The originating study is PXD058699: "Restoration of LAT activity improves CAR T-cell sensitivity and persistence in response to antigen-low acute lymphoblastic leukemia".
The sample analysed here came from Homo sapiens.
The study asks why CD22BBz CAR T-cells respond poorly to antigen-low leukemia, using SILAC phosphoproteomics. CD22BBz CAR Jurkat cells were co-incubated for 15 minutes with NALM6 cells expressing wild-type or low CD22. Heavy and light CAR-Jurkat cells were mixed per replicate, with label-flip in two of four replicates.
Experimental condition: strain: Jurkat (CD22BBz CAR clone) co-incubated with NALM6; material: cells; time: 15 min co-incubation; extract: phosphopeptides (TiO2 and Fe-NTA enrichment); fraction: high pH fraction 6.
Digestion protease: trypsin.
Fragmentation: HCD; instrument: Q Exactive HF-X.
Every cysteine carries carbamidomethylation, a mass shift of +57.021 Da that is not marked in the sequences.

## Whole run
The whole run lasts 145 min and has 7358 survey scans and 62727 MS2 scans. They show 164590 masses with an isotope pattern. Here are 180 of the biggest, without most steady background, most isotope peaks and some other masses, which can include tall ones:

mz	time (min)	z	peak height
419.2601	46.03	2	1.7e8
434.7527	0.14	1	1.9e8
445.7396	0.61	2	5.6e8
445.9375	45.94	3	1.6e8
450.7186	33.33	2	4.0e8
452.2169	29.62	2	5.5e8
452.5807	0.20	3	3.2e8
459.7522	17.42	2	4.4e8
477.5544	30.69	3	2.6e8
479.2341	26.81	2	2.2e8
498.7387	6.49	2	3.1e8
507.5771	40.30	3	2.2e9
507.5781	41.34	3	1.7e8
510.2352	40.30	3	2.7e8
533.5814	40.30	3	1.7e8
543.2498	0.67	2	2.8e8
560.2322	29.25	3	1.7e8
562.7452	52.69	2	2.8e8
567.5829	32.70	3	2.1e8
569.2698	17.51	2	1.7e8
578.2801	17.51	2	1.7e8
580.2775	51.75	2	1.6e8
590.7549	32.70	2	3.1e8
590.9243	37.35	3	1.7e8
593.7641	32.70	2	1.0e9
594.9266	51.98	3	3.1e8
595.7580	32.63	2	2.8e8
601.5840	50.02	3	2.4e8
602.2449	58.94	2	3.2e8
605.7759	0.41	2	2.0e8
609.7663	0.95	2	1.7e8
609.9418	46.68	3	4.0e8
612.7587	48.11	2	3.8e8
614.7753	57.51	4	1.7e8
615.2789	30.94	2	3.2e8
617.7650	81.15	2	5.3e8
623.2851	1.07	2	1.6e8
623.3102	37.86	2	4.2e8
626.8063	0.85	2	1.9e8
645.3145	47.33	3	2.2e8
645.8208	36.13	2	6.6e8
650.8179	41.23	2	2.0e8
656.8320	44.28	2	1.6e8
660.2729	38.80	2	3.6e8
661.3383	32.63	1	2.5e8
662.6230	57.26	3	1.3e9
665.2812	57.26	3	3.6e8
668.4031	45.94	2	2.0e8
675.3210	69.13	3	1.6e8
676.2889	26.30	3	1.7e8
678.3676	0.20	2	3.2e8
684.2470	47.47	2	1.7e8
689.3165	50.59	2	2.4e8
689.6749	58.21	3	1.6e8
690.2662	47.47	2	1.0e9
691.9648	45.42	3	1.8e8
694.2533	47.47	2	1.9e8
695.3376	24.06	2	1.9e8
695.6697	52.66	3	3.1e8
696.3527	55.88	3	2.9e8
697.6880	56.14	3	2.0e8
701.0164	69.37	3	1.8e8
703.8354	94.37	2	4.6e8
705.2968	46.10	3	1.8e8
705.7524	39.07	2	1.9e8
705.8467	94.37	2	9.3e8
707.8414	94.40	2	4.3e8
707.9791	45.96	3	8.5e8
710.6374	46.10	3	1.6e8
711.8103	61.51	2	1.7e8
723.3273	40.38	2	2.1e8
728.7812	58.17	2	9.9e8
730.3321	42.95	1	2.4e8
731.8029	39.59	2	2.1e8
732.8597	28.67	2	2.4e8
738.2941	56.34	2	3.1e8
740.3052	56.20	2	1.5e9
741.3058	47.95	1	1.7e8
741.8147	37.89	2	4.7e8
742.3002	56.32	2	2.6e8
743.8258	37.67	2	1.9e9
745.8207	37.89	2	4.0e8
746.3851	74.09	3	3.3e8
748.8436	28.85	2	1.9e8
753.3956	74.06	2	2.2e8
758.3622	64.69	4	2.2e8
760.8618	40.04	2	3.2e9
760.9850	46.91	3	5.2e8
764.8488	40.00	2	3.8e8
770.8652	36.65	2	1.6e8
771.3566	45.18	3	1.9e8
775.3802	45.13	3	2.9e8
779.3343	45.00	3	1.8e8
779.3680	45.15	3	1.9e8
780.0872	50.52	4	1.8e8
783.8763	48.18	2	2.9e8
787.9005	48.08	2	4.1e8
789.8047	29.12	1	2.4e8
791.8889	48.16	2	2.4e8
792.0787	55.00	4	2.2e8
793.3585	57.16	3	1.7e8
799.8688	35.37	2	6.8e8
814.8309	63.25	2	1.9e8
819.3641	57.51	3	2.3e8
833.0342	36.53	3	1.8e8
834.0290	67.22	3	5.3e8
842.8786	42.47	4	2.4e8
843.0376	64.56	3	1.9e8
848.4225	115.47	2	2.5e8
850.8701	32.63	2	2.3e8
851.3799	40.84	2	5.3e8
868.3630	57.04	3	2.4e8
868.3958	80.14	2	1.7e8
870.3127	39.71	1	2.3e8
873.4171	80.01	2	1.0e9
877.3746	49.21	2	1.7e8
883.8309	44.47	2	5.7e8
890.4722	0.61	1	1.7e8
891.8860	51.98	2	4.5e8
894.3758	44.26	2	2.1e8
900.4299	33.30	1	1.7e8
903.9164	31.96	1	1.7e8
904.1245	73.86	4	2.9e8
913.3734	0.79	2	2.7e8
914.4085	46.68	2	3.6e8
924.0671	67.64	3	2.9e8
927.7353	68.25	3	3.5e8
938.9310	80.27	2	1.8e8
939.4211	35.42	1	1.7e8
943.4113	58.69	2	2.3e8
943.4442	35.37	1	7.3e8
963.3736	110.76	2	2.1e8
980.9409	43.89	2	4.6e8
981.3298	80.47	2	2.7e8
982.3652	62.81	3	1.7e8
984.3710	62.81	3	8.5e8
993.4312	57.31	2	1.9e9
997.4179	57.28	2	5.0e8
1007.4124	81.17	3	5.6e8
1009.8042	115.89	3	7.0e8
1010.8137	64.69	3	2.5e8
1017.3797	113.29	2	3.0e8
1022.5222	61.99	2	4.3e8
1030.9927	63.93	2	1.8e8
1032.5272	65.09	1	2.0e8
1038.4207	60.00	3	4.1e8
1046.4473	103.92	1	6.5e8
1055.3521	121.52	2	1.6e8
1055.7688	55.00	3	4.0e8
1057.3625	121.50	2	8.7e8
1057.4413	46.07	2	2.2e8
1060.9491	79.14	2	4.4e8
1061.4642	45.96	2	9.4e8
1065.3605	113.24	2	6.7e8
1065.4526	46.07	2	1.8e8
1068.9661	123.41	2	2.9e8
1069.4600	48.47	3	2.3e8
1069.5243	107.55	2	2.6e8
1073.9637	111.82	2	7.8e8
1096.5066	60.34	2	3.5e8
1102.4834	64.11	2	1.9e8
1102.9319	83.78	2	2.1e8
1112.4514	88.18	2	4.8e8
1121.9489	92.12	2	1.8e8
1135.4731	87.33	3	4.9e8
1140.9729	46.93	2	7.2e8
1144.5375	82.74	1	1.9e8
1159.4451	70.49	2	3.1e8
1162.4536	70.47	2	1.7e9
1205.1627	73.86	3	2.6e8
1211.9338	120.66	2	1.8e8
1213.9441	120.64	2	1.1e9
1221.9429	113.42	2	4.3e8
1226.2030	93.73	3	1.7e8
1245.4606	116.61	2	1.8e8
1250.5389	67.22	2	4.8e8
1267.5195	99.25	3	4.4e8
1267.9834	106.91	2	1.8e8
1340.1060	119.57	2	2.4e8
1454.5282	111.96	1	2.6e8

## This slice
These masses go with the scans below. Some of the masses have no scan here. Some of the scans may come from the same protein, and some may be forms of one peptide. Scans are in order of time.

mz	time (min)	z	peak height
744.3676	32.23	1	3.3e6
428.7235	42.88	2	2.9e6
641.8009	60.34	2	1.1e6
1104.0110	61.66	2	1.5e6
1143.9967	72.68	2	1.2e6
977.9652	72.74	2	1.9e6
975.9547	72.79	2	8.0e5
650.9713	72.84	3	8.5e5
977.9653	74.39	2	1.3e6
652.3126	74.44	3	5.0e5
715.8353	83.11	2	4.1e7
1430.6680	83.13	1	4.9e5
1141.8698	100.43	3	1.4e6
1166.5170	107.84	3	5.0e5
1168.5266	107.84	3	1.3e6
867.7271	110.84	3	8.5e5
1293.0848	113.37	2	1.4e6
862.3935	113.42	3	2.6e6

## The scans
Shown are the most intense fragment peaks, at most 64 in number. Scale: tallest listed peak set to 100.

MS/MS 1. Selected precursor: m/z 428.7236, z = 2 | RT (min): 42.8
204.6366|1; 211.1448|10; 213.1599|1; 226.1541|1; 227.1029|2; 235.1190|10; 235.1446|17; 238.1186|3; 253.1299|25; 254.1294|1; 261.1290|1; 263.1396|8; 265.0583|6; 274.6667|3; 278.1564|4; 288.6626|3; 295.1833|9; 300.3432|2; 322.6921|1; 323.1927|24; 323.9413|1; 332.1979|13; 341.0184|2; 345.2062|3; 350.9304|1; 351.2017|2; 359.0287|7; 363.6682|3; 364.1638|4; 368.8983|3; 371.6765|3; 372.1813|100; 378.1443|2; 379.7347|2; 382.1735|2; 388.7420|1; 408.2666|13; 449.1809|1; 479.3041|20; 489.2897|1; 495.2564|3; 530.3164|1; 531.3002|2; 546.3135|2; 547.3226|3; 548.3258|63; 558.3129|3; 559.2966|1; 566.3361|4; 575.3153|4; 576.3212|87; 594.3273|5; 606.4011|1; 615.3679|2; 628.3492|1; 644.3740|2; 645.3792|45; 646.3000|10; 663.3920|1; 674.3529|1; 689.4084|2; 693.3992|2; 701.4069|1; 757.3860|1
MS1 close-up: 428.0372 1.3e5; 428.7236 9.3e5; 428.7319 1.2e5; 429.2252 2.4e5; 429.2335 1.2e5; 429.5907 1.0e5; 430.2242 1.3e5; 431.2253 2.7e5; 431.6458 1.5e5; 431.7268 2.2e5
First choice: LPS[+79.9663]ALNR[+6.0201]
Match confidence: 99%
Ion assignments:
372.1813 y6 2+
548.3258 y5-H3PO4
645.3792 y6-H3PO4
323.1927 y6-H3PO4 2+
479.3041 y4
408.2666 y3
211.1448 b2
646.3000 y5
295.1833 y2
265.0583 internal PS[+79.9663]
278.1564 y2-NH3
274.6667 y5-H3PO4 2+
363.6682 y6-NH3 2+
379.7347 precursor-H3PO4 2+
351.2017 b4-H3PO4
378.1443 b3
449.1809 b4

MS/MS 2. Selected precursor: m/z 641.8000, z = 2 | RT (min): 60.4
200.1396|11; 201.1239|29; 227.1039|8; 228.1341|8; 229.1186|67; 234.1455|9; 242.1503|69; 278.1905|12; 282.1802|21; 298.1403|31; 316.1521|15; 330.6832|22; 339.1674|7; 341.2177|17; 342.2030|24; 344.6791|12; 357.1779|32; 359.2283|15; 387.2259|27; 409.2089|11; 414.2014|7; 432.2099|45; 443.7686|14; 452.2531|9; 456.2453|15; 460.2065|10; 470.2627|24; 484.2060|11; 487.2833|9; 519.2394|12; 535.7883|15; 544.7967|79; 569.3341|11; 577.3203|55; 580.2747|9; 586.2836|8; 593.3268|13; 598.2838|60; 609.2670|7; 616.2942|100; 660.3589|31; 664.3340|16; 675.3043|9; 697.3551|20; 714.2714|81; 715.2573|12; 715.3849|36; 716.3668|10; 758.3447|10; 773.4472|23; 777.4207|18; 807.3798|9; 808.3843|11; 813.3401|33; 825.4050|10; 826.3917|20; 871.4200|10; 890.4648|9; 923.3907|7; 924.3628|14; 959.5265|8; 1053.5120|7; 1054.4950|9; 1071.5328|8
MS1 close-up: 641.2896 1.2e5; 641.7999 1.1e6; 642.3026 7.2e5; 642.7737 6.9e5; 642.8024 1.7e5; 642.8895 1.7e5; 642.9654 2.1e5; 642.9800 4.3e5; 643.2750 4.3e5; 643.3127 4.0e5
First choice: IDLQVPSS[+79.9663]ESK
Match confidence: 55%
Close rivals: IDLQVPS[+79.9663]SESK (25%); IDLQVPSSES[+79.9663]K (20%)
Too few site-determining ions to place the modification firmly.
Ion assignments (best match):
616.2942 y6-H3PO4
714.2714 y6
229.1186 b2
432.2099 y4-H3PO4
813.3401 y7
357.1779 internal DLQ
201.1239 a2
470.2627 b4
342.2030 b3
341.2177 internal LQV
456.2453 internal DLQV
519.2394 y5-H3PO4
569.3341 b5
452.2531 b4-H2O
234.1455 y2
1071.5328 y10-H3PO4
923.3907 y8-H2O

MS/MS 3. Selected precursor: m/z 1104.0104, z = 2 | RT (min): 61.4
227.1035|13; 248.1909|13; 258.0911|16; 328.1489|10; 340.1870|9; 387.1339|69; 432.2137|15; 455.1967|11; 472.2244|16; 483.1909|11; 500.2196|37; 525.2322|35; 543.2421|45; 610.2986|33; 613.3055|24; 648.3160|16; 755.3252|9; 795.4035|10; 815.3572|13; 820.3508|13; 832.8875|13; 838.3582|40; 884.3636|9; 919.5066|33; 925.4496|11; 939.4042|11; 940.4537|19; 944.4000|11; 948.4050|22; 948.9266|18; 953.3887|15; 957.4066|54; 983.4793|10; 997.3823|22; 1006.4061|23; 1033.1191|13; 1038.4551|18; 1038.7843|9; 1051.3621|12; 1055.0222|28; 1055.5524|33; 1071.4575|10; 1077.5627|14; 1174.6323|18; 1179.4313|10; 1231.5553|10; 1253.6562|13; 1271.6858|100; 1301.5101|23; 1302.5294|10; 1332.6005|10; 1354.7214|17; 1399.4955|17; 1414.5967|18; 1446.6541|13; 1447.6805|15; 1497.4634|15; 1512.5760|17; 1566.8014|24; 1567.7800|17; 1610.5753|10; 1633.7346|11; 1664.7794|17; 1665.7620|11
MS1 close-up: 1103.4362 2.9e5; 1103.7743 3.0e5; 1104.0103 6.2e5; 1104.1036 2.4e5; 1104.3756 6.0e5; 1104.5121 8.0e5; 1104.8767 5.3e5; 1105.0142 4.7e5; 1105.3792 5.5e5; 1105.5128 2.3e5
First choice: TPESQPDT[+79.9663]PPGTPLVSQDEK[+4.0251]
Match confidence: 90%
Ion assignments:
1271.6858 y12
543.2421 b5
838.3582 b8-H3PO4
525.2322 b5-H2O
919.5066 y8
610.2986 y5
1055.0222 precursor-H3PO4 2+
1566.8014 y15-H3PO4
1174.6323 y11
1664.7794 y15
1354.7214 y13-H3PO4
1077.5627 y10
832.8875 y15 2+
1253.6562 y12-H2O
328.1489 b3
755.3252 b7

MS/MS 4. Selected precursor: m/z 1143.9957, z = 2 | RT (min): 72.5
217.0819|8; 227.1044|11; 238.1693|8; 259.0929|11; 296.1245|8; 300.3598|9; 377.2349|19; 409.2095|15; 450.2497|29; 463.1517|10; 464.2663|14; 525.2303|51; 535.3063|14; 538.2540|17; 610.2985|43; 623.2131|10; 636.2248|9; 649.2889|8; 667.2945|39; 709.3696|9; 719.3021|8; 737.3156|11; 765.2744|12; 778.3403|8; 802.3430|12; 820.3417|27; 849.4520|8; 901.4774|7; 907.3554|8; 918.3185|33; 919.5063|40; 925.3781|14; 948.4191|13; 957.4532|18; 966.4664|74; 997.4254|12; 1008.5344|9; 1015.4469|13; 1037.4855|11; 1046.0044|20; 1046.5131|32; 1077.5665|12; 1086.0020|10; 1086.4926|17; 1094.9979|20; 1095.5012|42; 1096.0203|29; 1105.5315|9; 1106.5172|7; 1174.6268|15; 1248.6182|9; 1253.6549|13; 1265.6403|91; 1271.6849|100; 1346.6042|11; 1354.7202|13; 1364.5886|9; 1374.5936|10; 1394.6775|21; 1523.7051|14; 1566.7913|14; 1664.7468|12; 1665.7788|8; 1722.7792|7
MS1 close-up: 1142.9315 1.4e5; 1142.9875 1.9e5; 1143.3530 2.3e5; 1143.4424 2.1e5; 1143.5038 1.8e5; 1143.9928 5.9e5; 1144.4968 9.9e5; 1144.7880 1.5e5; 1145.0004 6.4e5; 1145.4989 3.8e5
Against scan 3, this peptide measures about 79.97 Da heavier. Shared peaks include scan 3's y5, y8, y10, y11 and y12. Moved by the same mass: scan 3's b5 to 623.2131.
First choice: T[+79.9663]PESQPDT[+79.9663]PPGTPLVSQDEK[+4.0251]
Match confidence: 85%
Ion assignments:
1271.6849 y12
525.2303 b5-H3PO4
610.2985 y5
1095.5012 precursor-H3PO4 2+ isotope
919.5063 y8
918.3185 b8-H3PO4
1094.9979 precursor-H3PO4 2+
1174.6268 y11
1566.7913 y15-H3PO4
1253.6549 y12-H2O
1354.7202 y13-H3PO4
1077.5665 y10
737.3156 b7-H3PO4
623.2131 b5
709.3696 y6

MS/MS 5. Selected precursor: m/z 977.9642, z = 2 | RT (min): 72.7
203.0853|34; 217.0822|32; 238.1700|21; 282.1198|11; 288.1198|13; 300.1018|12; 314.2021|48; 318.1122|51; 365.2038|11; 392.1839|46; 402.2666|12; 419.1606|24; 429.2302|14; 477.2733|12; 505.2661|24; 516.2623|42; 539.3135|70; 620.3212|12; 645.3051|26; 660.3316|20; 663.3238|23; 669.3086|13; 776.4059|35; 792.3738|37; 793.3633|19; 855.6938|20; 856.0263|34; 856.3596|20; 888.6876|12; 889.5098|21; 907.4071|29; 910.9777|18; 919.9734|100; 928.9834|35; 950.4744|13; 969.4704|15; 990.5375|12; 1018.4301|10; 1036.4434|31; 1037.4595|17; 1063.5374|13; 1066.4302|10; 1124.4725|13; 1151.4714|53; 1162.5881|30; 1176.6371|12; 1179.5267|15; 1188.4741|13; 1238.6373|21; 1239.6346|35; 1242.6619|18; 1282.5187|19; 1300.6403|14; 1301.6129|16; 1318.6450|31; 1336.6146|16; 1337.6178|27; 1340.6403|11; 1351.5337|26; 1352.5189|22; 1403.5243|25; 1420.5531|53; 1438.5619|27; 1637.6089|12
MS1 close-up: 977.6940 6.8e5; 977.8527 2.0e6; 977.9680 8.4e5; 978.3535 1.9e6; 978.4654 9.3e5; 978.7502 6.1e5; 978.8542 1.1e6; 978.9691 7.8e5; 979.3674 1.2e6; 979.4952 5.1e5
First choice: HGSGPNIILTGDSS[+79.9663]PGFSK[+4.0251]
Match confidence: 75%
Close rivals: HGSGPNIILTGDS[+79.9663]SPGFSK[+4.0251] (15%)
Too few site-determining ions to place the modification firmly.
Ion assignments (best match):
539.3135 y5
776.4059 b8
928.9834 precursor-H3PO4 2+
1318.6450 b14-H3PO4
1162.5881 b12
645.3051 b7-H2O
663.3238 b7
238.1700 y2
1179.5267 y11
990.5375 b10
282.1198 b3

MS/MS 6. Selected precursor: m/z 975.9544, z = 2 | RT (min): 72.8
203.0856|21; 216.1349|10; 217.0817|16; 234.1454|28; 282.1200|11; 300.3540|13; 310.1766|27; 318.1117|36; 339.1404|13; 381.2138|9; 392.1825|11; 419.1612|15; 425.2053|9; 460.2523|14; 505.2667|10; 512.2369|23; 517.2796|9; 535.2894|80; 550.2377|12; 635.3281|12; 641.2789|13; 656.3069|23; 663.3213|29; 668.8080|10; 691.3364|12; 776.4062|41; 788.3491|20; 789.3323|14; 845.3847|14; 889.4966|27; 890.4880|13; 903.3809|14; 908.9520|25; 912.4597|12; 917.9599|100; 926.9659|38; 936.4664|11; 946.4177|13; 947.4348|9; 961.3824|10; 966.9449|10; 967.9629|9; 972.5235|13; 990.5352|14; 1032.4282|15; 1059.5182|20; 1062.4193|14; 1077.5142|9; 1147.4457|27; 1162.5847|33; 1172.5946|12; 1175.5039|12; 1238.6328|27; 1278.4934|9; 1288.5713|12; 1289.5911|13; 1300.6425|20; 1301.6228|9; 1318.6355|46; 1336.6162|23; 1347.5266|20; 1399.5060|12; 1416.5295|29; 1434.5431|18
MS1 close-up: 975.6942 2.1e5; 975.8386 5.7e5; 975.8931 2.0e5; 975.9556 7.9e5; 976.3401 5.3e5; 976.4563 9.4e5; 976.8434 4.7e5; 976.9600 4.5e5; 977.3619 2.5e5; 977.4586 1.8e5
First choice: HGSGPNIILTGDSS[+79.9663]PGFSK
Match confidence: 90%
Close rivals: HGSGPNIILTGDS[+79.9663]SPGFSK (5%)
Too few site-determining ions to place the modification firmly.
Ion assignments (best match):
535.2894 y5
1318.6355 b14-H3PO4
776.4062 b8
926.9659 precursor-H3PO4 2+
1162.5847 b12
663.3213 b7
234.1454 y2
889.4966 b9
1062.4193 y10
789.3323 y7
990.5352 b10
339.1404 b4
972.5235 b10-H2O
550.2377 b6
1175.5039 y11
635.3281 a7
1288.5713 y12
691.3364 y7-H3PO4
282.1200 b3
961.3824 y9
216.1349 y2-H2O
966.9449 precursor-H2O 2+
381.2138 y3
1077.5142 y11-H3PO4
517.2796 y5-H2O

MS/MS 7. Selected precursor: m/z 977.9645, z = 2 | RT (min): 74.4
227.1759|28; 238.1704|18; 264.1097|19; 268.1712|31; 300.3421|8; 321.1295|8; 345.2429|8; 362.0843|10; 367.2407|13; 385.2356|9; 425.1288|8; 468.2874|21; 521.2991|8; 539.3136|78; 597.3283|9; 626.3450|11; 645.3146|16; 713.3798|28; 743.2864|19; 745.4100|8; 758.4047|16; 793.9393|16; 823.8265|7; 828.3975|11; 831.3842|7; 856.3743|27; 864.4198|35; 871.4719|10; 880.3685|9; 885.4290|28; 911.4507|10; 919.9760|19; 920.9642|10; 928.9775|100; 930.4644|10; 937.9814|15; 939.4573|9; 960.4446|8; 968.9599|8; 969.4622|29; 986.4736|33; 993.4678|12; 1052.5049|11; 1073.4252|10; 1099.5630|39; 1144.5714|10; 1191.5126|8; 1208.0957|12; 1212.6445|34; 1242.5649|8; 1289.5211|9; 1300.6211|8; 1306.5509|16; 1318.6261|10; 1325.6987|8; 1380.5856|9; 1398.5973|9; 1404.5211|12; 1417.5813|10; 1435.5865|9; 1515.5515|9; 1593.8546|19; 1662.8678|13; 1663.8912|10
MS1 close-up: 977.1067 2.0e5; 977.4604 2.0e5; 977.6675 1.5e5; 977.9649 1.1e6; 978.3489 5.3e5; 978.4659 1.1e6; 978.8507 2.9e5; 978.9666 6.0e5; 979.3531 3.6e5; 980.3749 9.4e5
Relative to scan 6, this peptide measures about 4.02 Da heavier. Shifted by that mass: that scan's y2 to 238.1704, y3 to 385.2356, y5 to 539.3136.
First choice: HGS[+79.9663]GPNIILTGDSSPGFSK[+4.0251]
Match confidence: 99%
Ion assignments:
928.9775 precursor-H3PO4 2+
539.3136 y5
1099.5630 y11
1212.6445 y12
986.4736 y10
969.4622 b9
713.3798 y7
227.1759 internal II
885.4290 y9
856.3743 b8
1593.8546 y16
743.2864 b7
264.1097 b3-H3PO4
238.1704 y2
645.3146 b7-H3PO4
758.4047 b8-H3PO4
1662.8678 y17-H3PO4
828.3975 y8
626.3450 y6
1052.5049 b10-H2O
871.4719 b9-H3PO4
362.0843 b3
1318.6261 b14-H3PO4
1144.5714 b12-H3PO4
1398.5973 b14-H2O
385.2356 y3
1242.5649 b12
321.1295 b4-H3PO4
521.2991 y5-H2O
968.9599 precursor-H2O 2+

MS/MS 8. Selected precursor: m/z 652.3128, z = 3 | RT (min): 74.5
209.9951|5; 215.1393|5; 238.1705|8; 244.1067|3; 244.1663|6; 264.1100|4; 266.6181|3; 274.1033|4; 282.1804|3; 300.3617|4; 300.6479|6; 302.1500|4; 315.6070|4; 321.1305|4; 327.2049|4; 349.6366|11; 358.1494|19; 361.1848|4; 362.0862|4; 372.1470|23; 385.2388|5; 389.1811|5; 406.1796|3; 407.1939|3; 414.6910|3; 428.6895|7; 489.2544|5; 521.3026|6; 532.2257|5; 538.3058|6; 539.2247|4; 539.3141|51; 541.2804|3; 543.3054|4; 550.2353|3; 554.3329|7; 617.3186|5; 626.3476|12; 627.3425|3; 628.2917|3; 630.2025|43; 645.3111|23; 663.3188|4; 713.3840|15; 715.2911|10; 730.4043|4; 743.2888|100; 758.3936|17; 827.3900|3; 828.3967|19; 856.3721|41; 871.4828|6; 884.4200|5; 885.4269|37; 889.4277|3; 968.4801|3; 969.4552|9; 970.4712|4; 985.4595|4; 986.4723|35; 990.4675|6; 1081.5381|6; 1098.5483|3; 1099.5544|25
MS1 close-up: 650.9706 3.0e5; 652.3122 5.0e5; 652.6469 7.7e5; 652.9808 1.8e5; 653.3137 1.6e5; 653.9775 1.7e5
The same neutral mass as scan 7, at another charge and at about the same time. Shared peaks include that scan's y3, y5, y6, y7, y8, y9, y10 and y11.
First choice: HGS[+79.9663]GPNIILTGDSSPGFSK[+4.0251]
Match confidence: 99%
Ion assignments:
743.2888 b7
539.3141 y5
630.2025 b6
856.3721 b8
885.4269 y9
986.4723 y10
1099.5544 y11
645.3111 b7-H3PO4
372.1470 b7 2+
828.3967 y8
758.3936 b8-H3PO4
713.3840 y7
626.3476 y6
715.2911 a7
969.4552 b9
238.1705 y2
428.6895 b8 2+
1081.5381 y11-H2O
521.3026 y5-H2O
871.4828 b9-H3PO4
215.1393 internal LT
385.2388 y3
532.2257 b6-H3PO4
389.1811 internal SPGF
315.6070 b6 2+
321.1305 b4-H3PO4
362.0862 b3
264.1100 b3-H3PO4
302.1500 internal PGF
274.1033 internal TGD
266.6181 b6-H3PO4 2+
541.2804 y11-H2O 2+

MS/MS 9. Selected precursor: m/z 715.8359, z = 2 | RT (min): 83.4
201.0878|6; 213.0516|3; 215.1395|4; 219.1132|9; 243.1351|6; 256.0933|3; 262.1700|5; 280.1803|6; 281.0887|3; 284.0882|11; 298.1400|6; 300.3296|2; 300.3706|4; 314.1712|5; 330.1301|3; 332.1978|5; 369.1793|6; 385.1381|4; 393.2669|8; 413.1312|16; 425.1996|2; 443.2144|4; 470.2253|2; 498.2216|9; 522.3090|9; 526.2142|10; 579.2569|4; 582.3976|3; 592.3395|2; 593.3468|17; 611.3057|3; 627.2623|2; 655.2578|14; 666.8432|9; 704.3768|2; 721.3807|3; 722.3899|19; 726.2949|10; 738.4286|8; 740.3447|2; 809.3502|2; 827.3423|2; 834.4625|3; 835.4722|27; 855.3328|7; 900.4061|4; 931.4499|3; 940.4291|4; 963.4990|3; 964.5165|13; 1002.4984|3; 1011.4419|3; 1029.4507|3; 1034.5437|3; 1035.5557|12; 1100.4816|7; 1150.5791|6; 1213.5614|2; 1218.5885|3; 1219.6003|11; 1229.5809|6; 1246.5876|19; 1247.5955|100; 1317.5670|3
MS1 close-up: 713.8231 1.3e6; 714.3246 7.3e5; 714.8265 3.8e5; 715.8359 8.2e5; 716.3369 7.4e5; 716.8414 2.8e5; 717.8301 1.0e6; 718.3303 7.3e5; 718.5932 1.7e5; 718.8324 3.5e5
First choice: IS[+79.9663]DAELEAELEK[+4.0251]
Match confidence: 99%
Ion assignments:
835.4722 y7
722.3899 y6
593.3468 y5
964.5165 y8
1035.5557 y9
1219.6003 y11-H3PO4
666.8432 precursor-H3PO4 2+
522.3090 y4
498.2216 b5-H3PO4
393.2669 y3
280.1803 y2
369.1793 b4-H3PO4
1150.5791 y10
298.1400 b3-H3PO4
314.1712 internal AEL
262.1700 y2-H2O
443.2144 internal AELE
940.4291 b9-H3PO4
611.3057 b6-H3PO4
1317.5670 y11
330.1301 internal EAE
281.0887 b2
704.3768 y6-H2O
740.3447 b7-H3PO4

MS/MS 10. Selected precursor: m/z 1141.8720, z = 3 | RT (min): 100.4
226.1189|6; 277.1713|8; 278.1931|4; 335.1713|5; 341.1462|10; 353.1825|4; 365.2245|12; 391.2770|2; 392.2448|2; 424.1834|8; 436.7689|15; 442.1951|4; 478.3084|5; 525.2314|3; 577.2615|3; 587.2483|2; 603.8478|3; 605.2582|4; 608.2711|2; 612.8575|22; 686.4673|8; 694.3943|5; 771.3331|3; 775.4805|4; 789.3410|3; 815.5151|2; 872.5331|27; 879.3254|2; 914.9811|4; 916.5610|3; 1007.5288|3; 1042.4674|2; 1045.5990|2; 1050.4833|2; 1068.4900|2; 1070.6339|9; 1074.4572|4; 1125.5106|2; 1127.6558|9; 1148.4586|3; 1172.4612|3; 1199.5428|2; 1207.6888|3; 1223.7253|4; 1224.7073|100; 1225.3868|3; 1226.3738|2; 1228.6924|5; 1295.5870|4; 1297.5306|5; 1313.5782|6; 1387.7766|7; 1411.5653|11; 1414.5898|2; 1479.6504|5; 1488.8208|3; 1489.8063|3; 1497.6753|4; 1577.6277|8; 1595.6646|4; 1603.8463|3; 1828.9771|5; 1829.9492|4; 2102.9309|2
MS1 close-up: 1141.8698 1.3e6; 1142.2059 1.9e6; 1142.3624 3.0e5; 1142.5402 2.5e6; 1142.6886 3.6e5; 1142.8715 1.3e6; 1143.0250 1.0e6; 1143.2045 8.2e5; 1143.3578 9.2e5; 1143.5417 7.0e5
First choice: TSSDS[+79.9663]ALHTSVMNPSPQDTYPGPTPPSILPSR[+6.0201]
Match confidence: 25%
Close rivals: TSS[+79.9663]DSALHTSVMNPSPQDTYPGPTPPSILPSR[+6.0201] (20%); T[+79.9663]SSDSALHTSVMNPSPQDTYPGPTPPSILPSR[+6.0201] (20%); TS[+79.9663]SDSALHTSVMNPSPQDTYPGPTPPSILPSR[+6.0201] (20%)
Too few site-determining ions to place the modification firmly.
Ion assignments (best match):
1224.7073 y12
872.5331 y8
612.8575 y12 2+
436.7689 y8 2+
365.2245 y3
1411.5653 b13
341.1462 internal PQD
1127.6558 y11
1070.6339 y10
1577.6277 b15-H2O
1387.7766 y13
1313.5782 b13-H3PO4
226.1189 internal PQ
1297.5306 b12
478.3084 y4
1828.9771 y17
694.3943 y13 2+
775.4805 y7
914.9811 y17 2+
605.2582 internal PQDTY
1497.6753 b15-H3PO4
353.1825 internal PGPT
1595.6646 b15
442.1951 internal PQDT
603.8478 y12-H2O 2+
1148.4586 b11-H2O
525.2314 internal PSPQD
1488.8208 y14
1603.8463 y15
1207.6888 y12-NH3
1199.5428 b12-H3PO4
879.3254 b8
1068.4900 b11-H3PO4

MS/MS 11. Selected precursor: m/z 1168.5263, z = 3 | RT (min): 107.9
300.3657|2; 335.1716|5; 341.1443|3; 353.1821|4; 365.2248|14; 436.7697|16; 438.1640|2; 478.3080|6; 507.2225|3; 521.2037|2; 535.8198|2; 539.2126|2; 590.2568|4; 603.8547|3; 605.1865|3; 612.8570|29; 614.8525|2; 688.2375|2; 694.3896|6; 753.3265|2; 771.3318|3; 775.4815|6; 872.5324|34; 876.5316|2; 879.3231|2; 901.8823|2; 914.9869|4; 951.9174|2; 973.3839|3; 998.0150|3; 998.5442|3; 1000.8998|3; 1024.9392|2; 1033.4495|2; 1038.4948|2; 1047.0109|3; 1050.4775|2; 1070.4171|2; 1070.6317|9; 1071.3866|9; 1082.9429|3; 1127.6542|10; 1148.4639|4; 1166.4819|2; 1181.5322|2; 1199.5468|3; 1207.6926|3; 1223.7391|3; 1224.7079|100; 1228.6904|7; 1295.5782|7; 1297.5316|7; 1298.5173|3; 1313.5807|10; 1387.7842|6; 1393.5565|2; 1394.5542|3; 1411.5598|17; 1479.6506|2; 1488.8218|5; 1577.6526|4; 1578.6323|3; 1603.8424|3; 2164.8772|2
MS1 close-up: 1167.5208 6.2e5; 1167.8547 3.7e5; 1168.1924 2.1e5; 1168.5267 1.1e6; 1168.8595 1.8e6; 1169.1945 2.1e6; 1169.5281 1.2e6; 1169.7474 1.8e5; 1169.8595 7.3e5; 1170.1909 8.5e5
First choice: TS[+79.9663]SDSALHTSVMNPS[+79.9663]PQDTYPGPTPPSILPSR[+6.0201]
Match confidence: 25%
Close rivals: T[+79.9663]SSDSALHTSVMNPS[+79.9663]PQDTYPGPTPPSILPSR[+6.0201] (25%); TSS[+79.9663]DSALHTSVMNPS[+79.9663]PQDTYPGPTPPSILPSR[+6.0201] (20%); TSSDS[+79.9663]ALHTSVMNPS[+79.9663]PQDTYPGPTPPSILPSR[+6.0201] (20%)
Too few site-determining ions to place the modification firmly.
Ion assignments (best match):
1224.7079 y12
872.5324 y8
612.8570 y12 2+
1411.5598 b13
436.7697 y8 2+
365.2248 y3
1127.6542 y11
1313.5807 b13-H3PO4
1070.6317 y10
694.3896 y13 2+
478.3080 y4
1387.7842 y13
775.4815 y7
1488.8218 y14
353.1821 internal PGPT
914.9869 y17 2+
1148.4639 b11-H2O
1603.8424 y15
341.1443 internal PQD
1199.5468 b12-H3PO4
1047.0109 y19 2+
603.8547 y12-H2O 2+
998.0150 y19-H3PO4 2+
1207.6926 y12-NH3
1394.5542 b13-H2O isotope
1393.5565 b13-H2O
1166.4819 b11
535.8198 y10 2+
879.3231 b8
1038.4948 y19-NH3 2+
901.8823 b17-H3PO4 2+

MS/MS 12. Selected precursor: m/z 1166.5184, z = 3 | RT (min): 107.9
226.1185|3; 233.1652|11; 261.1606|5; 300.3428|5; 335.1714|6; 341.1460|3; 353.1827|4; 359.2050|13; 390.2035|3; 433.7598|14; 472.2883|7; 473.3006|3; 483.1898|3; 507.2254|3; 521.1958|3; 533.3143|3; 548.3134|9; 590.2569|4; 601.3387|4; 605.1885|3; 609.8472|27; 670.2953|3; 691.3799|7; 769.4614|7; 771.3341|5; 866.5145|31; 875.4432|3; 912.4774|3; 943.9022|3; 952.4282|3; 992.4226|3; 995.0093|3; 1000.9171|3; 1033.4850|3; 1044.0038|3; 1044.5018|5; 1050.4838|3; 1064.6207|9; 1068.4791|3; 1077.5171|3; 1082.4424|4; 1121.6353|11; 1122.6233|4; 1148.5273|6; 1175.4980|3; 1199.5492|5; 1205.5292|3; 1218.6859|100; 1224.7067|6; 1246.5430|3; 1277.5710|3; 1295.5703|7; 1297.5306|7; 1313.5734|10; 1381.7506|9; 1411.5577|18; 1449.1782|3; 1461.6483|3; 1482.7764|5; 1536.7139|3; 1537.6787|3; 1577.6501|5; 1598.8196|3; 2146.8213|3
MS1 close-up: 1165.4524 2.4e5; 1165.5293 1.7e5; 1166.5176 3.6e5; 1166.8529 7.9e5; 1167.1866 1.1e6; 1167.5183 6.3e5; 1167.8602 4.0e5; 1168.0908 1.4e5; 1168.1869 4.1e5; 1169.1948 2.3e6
First choice: T[+79.9663]SSDSALHTSVMNPS[+79.9663]PQDTYPGPTPPSILPSR
Match confidence: 25%
Close rivals: TSS[+79.9663]DSALHTSVMNPS[+79.9663]PQDTYPGPTPPSILPSR (20%); TS[+79.9663]SDSALHTSVMNPS[+79.9663]PQDTYPGPTPPSILPSR (20%); TSSDS[+79.9663]ALHTSVMNPS[+79.9663]PQDTYPGPTPPSILPSR (15%)
Too few site-determining ions to place the modification firmly.
Ion assignments (best match):
1218.6859 y12
866.5145 y8
609.8472 y12 2+
1411.5577 b13
433.7598 y8 2+
359.2050 y3
1121.6353 y11
1313.5734 b13-H3PO4
1064.6207 y10
1381.7506 y13
1297.5306 b12
691.3799 y13 2+
769.4614 y7
472.2883 y4
1199.5492 b12-H3PO4
1577.6501 b15-H3PO4
1044.5018 y19 2+ isotope
353.1827 internal PGPT
601.3387 y12-NH3 2+
226.1185 internal PQ
1044.0038 y19 2+
341.1460 internal PQD
995.0093 y19-H3PO4 2+

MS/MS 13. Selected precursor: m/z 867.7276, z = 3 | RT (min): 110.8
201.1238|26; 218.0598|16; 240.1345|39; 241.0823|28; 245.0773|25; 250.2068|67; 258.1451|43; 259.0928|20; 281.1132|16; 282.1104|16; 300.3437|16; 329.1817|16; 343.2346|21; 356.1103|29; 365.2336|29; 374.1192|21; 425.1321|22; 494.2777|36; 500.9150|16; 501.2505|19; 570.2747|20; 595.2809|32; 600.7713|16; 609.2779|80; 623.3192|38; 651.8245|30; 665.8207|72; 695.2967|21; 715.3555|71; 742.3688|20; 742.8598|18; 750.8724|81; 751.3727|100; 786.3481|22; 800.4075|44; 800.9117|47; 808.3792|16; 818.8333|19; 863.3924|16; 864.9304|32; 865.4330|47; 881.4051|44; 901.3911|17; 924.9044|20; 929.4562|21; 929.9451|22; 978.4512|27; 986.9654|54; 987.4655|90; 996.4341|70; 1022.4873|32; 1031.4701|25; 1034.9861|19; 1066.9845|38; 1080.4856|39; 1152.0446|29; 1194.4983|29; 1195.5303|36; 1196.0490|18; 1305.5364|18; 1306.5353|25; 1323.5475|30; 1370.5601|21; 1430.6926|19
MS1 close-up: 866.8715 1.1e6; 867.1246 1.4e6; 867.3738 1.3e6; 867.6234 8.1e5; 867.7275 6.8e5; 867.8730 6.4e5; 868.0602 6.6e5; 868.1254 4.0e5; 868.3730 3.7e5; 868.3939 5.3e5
First choice: LSGLANVVLHELS[+79.9663]GDDDTDQNM[+15.9949]R[+6.0201]
Match confidence: 98%
Ion assignments:
258.1451 b3
240.1345 b3-H2O
1080.4856 b20 2+
1066.9845 y19-H3PO4 2+
1195.5303 y22-H3PO4 2+
494.2777 b10-NH3 2+
1152.0446 y21-H3PO4 2+
201.1238 b2
1031.4701 b20-H3PO4 2+
786.3481 y6
1370.5601 y12-H3PO4
924.9044 y16-H3PO4 2+
570.2747 y4
818.8333 y14-H3PO4 2+
901.3911 y7
329.1817 internal SGLA

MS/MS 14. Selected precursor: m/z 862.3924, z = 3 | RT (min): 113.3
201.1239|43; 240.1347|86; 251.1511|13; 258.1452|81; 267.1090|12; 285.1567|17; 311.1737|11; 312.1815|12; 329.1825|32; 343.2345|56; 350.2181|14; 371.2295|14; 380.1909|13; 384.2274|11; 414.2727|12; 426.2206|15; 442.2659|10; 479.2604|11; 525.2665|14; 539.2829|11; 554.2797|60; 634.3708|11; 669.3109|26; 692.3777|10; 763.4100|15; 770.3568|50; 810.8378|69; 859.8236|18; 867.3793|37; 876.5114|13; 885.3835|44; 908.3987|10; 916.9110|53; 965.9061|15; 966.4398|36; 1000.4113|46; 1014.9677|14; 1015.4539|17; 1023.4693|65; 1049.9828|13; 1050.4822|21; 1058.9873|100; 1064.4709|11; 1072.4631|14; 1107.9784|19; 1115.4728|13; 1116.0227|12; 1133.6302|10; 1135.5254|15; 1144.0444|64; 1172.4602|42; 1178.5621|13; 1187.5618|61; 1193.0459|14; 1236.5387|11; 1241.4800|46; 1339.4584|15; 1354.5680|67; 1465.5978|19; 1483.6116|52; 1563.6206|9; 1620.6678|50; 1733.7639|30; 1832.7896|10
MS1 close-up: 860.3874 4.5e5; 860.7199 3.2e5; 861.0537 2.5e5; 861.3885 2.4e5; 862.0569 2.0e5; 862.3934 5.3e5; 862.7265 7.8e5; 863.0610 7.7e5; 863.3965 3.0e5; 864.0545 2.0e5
Against scan 13, the neutral mass is about 16.01 Da lighter. The peaks in common include scan 13's b2 and b3. Shifted by that mass: that scan's y4 to 554.2797, y6 to 770.3568, y7 to 885.3835.
First choice: LSGLANVVLHELS[+79.9663]GDDDTDQNMR[+6.0201]
Match confidence: 99%
Ion assignments:
1058.9873 y19-H3PO4 2+
240.1347 b3-H2O
258.1452 b3
810.8378 y14-H3PO4 2+
1354.5680 y12-H3PO4
1023.4693 y18-H3PO4 2+
1144.0444 y21-H3PO4 2+
1187.5618 y22-H3PO4 2+
554.2797 y4
343.2345 a4
916.9110 y16-H3PO4 2+
1483.6116 y13-H3PO4
770.3568 y6
1620.6678 y14-H3PO4
1000.4113 y8
1241.4800 y11-H3PO4
885.3835 y7
201.1239 b2
1172.4602 y10
867.3793 y7-H2O
966.4398 y17-H3PO4 2+
329.1825 internal SGLA
1733.7639 y15-H3PO4
669.3109 y5
1107.9784 y19 2+
859.8236 y14 2+
285.1567 internal ANV
965.9061 y16 2+
426.2206 y3
1339.4584 y11
371.2295 b4
350.2181 internal VLH
1072.4631 y18 2+
1193.0459 y21 2+
251.1511 internal LH
380.1909 internal LHE
414.2727 a5
267.1090 internal HE
312.1815 y2
479.2604 internal VLHE
1236.5387 y22 2+
384.2274 internal ANVV
539.2829 b6-NH3
1133.6302 b11
442.2659 b5
908.3987 b17 2+

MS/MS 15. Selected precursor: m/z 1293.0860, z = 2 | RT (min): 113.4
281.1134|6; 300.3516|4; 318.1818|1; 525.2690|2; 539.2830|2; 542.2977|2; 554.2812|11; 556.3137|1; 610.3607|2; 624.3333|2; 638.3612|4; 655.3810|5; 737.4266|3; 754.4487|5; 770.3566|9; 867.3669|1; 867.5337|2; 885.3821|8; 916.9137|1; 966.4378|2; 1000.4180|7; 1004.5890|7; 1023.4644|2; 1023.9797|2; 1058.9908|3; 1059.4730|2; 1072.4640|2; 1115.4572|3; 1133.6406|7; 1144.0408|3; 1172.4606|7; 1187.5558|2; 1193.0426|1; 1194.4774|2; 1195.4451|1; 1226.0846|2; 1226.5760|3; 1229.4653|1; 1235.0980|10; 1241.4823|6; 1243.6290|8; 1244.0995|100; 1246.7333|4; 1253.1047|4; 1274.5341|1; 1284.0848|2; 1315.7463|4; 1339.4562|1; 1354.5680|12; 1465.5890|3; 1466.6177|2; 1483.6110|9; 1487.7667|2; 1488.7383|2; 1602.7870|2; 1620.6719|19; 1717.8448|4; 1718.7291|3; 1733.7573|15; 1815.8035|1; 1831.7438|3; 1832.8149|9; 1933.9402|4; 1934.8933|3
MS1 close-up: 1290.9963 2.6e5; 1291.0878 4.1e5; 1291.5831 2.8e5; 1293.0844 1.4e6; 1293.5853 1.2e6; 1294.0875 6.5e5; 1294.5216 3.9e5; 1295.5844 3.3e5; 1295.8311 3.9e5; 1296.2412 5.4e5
Same neutral mass as scan 14, at another charge and at about the same time. The peaks in common include that scan's y4, y6, y7, y8, y10, y11, y18 2+ and y21 2+.
First choice: LSGLANVVLHELS[+79.9663]GDDDTDQNMR[+6.0201]
Match confidence: 99%
Ion assignments:
1244.0995 precursor-H3PO4 2+
1620.6719 y14-H3PO4
1733.7573 y15-H3PO4
1354.5680 y12-H3PO4
554.2812 y4
770.3566 y6
1832.8149 y16-H3PO4
1483.6110 y13-H3PO4
885.3821 y7
1172.4606 y10
1133.6406 b11
1004.5890 b10
1000.4180 y8
1241.4823 y11-H3PO4
754.4487 b8
655.3810 b7
1315.7463 b13-H3PO4
1246.7333 b12
1933.9402 b19-H3PO4
638.3612 b7-NH3
1717.8448 b17-H3PO4
1831.7438 y15
737.4266 b8-NH3
1115.4572 y9
1144.0408 y21-H3PO4 2+
1058.9908 y19-H3PO4 2+
966.4378 y17-H3PO4 2+
867.5337 b9
1023.4644 y18-H3PO4 2+
1187.5558 y22-H3PO4 2+
1284.0848 precursor-H2O 2+
1487.7667 b15-H3PO4
1602.7870 b16-H3PO4
539.2830 b6-NH3
1072.4640 y18 2+
1193.0426 y21 2+
867.3669 y7-H2O
556.3137 b6
1339.4562 y11
916.9137 y16-H3PO4 2+
1815.8035 b17

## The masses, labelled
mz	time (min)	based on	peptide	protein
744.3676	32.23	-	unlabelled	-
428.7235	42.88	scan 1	LPS[+79.9663]ALNR[+6.0201]	CRTC2
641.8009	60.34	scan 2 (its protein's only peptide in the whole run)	IDLQVPSS[+79.9663]ESK (site uncertain)	RTF1 (rests on one peptide)
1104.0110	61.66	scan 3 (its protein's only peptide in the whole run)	TPESQPDT[+79.9663]PPGTPLVSQDEK[+4.0251]	PNKP (rests on one peptide)
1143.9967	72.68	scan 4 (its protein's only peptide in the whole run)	T[+79.9663]PESQPDT[+79.9663]PPGTPLVSQDEK[+4.0251]	PNKP (rests on one peptide)
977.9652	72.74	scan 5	HGSGPNIILTGDSS[+79.9663]PGFSK[+4.0251] (site uncertain)	CRTC2
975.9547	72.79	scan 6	HGSGPNIILTGDSS[+79.9663]PGFSK (site uncertain)	CRTC2
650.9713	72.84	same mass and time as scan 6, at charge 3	HGSGPNIILTGDSS[+79.9663]PGFSK (site uncertain)	CRTC2
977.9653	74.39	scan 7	HGS[+79.9663]GPNIILTGDSSPGFSK[+4.0251]	CRTC2
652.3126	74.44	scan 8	HGS[+79.9663]GPNIILTGDSSPGFSK[+4.0251]	CRTC2
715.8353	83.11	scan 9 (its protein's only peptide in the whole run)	IS[+79.9663]DAELEAELEK[+4.0251]	CHMP7 (rests on one peptide)
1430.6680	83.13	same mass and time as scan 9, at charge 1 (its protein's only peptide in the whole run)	IS[+79.9663]DAELEAELEK[+4.0251]	CHMP7 (rests on one peptide)
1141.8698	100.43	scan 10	TSSDS[+79.9663]ALHTSVMNPSPQDTYPGPTPPSILPSR[+6.0201] (site uncertain)	CRTC2
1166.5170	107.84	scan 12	T[+79.9663]SSDSALHTSVMNPS[+79.9663]PQDTYPGPTPPSILPSR (only a guess)	CRTC2, if the peptide is right
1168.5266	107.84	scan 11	TS[+79.9663]SDSALHTSVMNPS[+79.9663]PQDTYPGPTPPSILPSR[+6.0201] (site uncertain)	CRTC2
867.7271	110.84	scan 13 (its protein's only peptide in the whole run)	LSGLANVVLHELS[+79.9663]GDDDTDQNM[+15.9949]R[+6.0201]	GOLGB1 (rests on one peptide)
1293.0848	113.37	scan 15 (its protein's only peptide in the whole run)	LSGLANVVLHELS[+79.9663]GDDDTDQNMR[+6.0201]	GOLGB1 (rests on one peptide)
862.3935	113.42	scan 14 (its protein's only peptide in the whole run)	LSGLANVVLHELS[+79.9663]GDDDTDQNMR[+6.0201]	GOLGB1 (rests on one peptide)

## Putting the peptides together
- Scans 1, 5, 6, 7, 8, 10 and 11: 3 peptides of CREB-regulated transcription coactivator 2 (CRTC2, Q53ET0). These scans cover residues 162-200 and 611-629 of its 693 residues. Scan 12 may belong here too.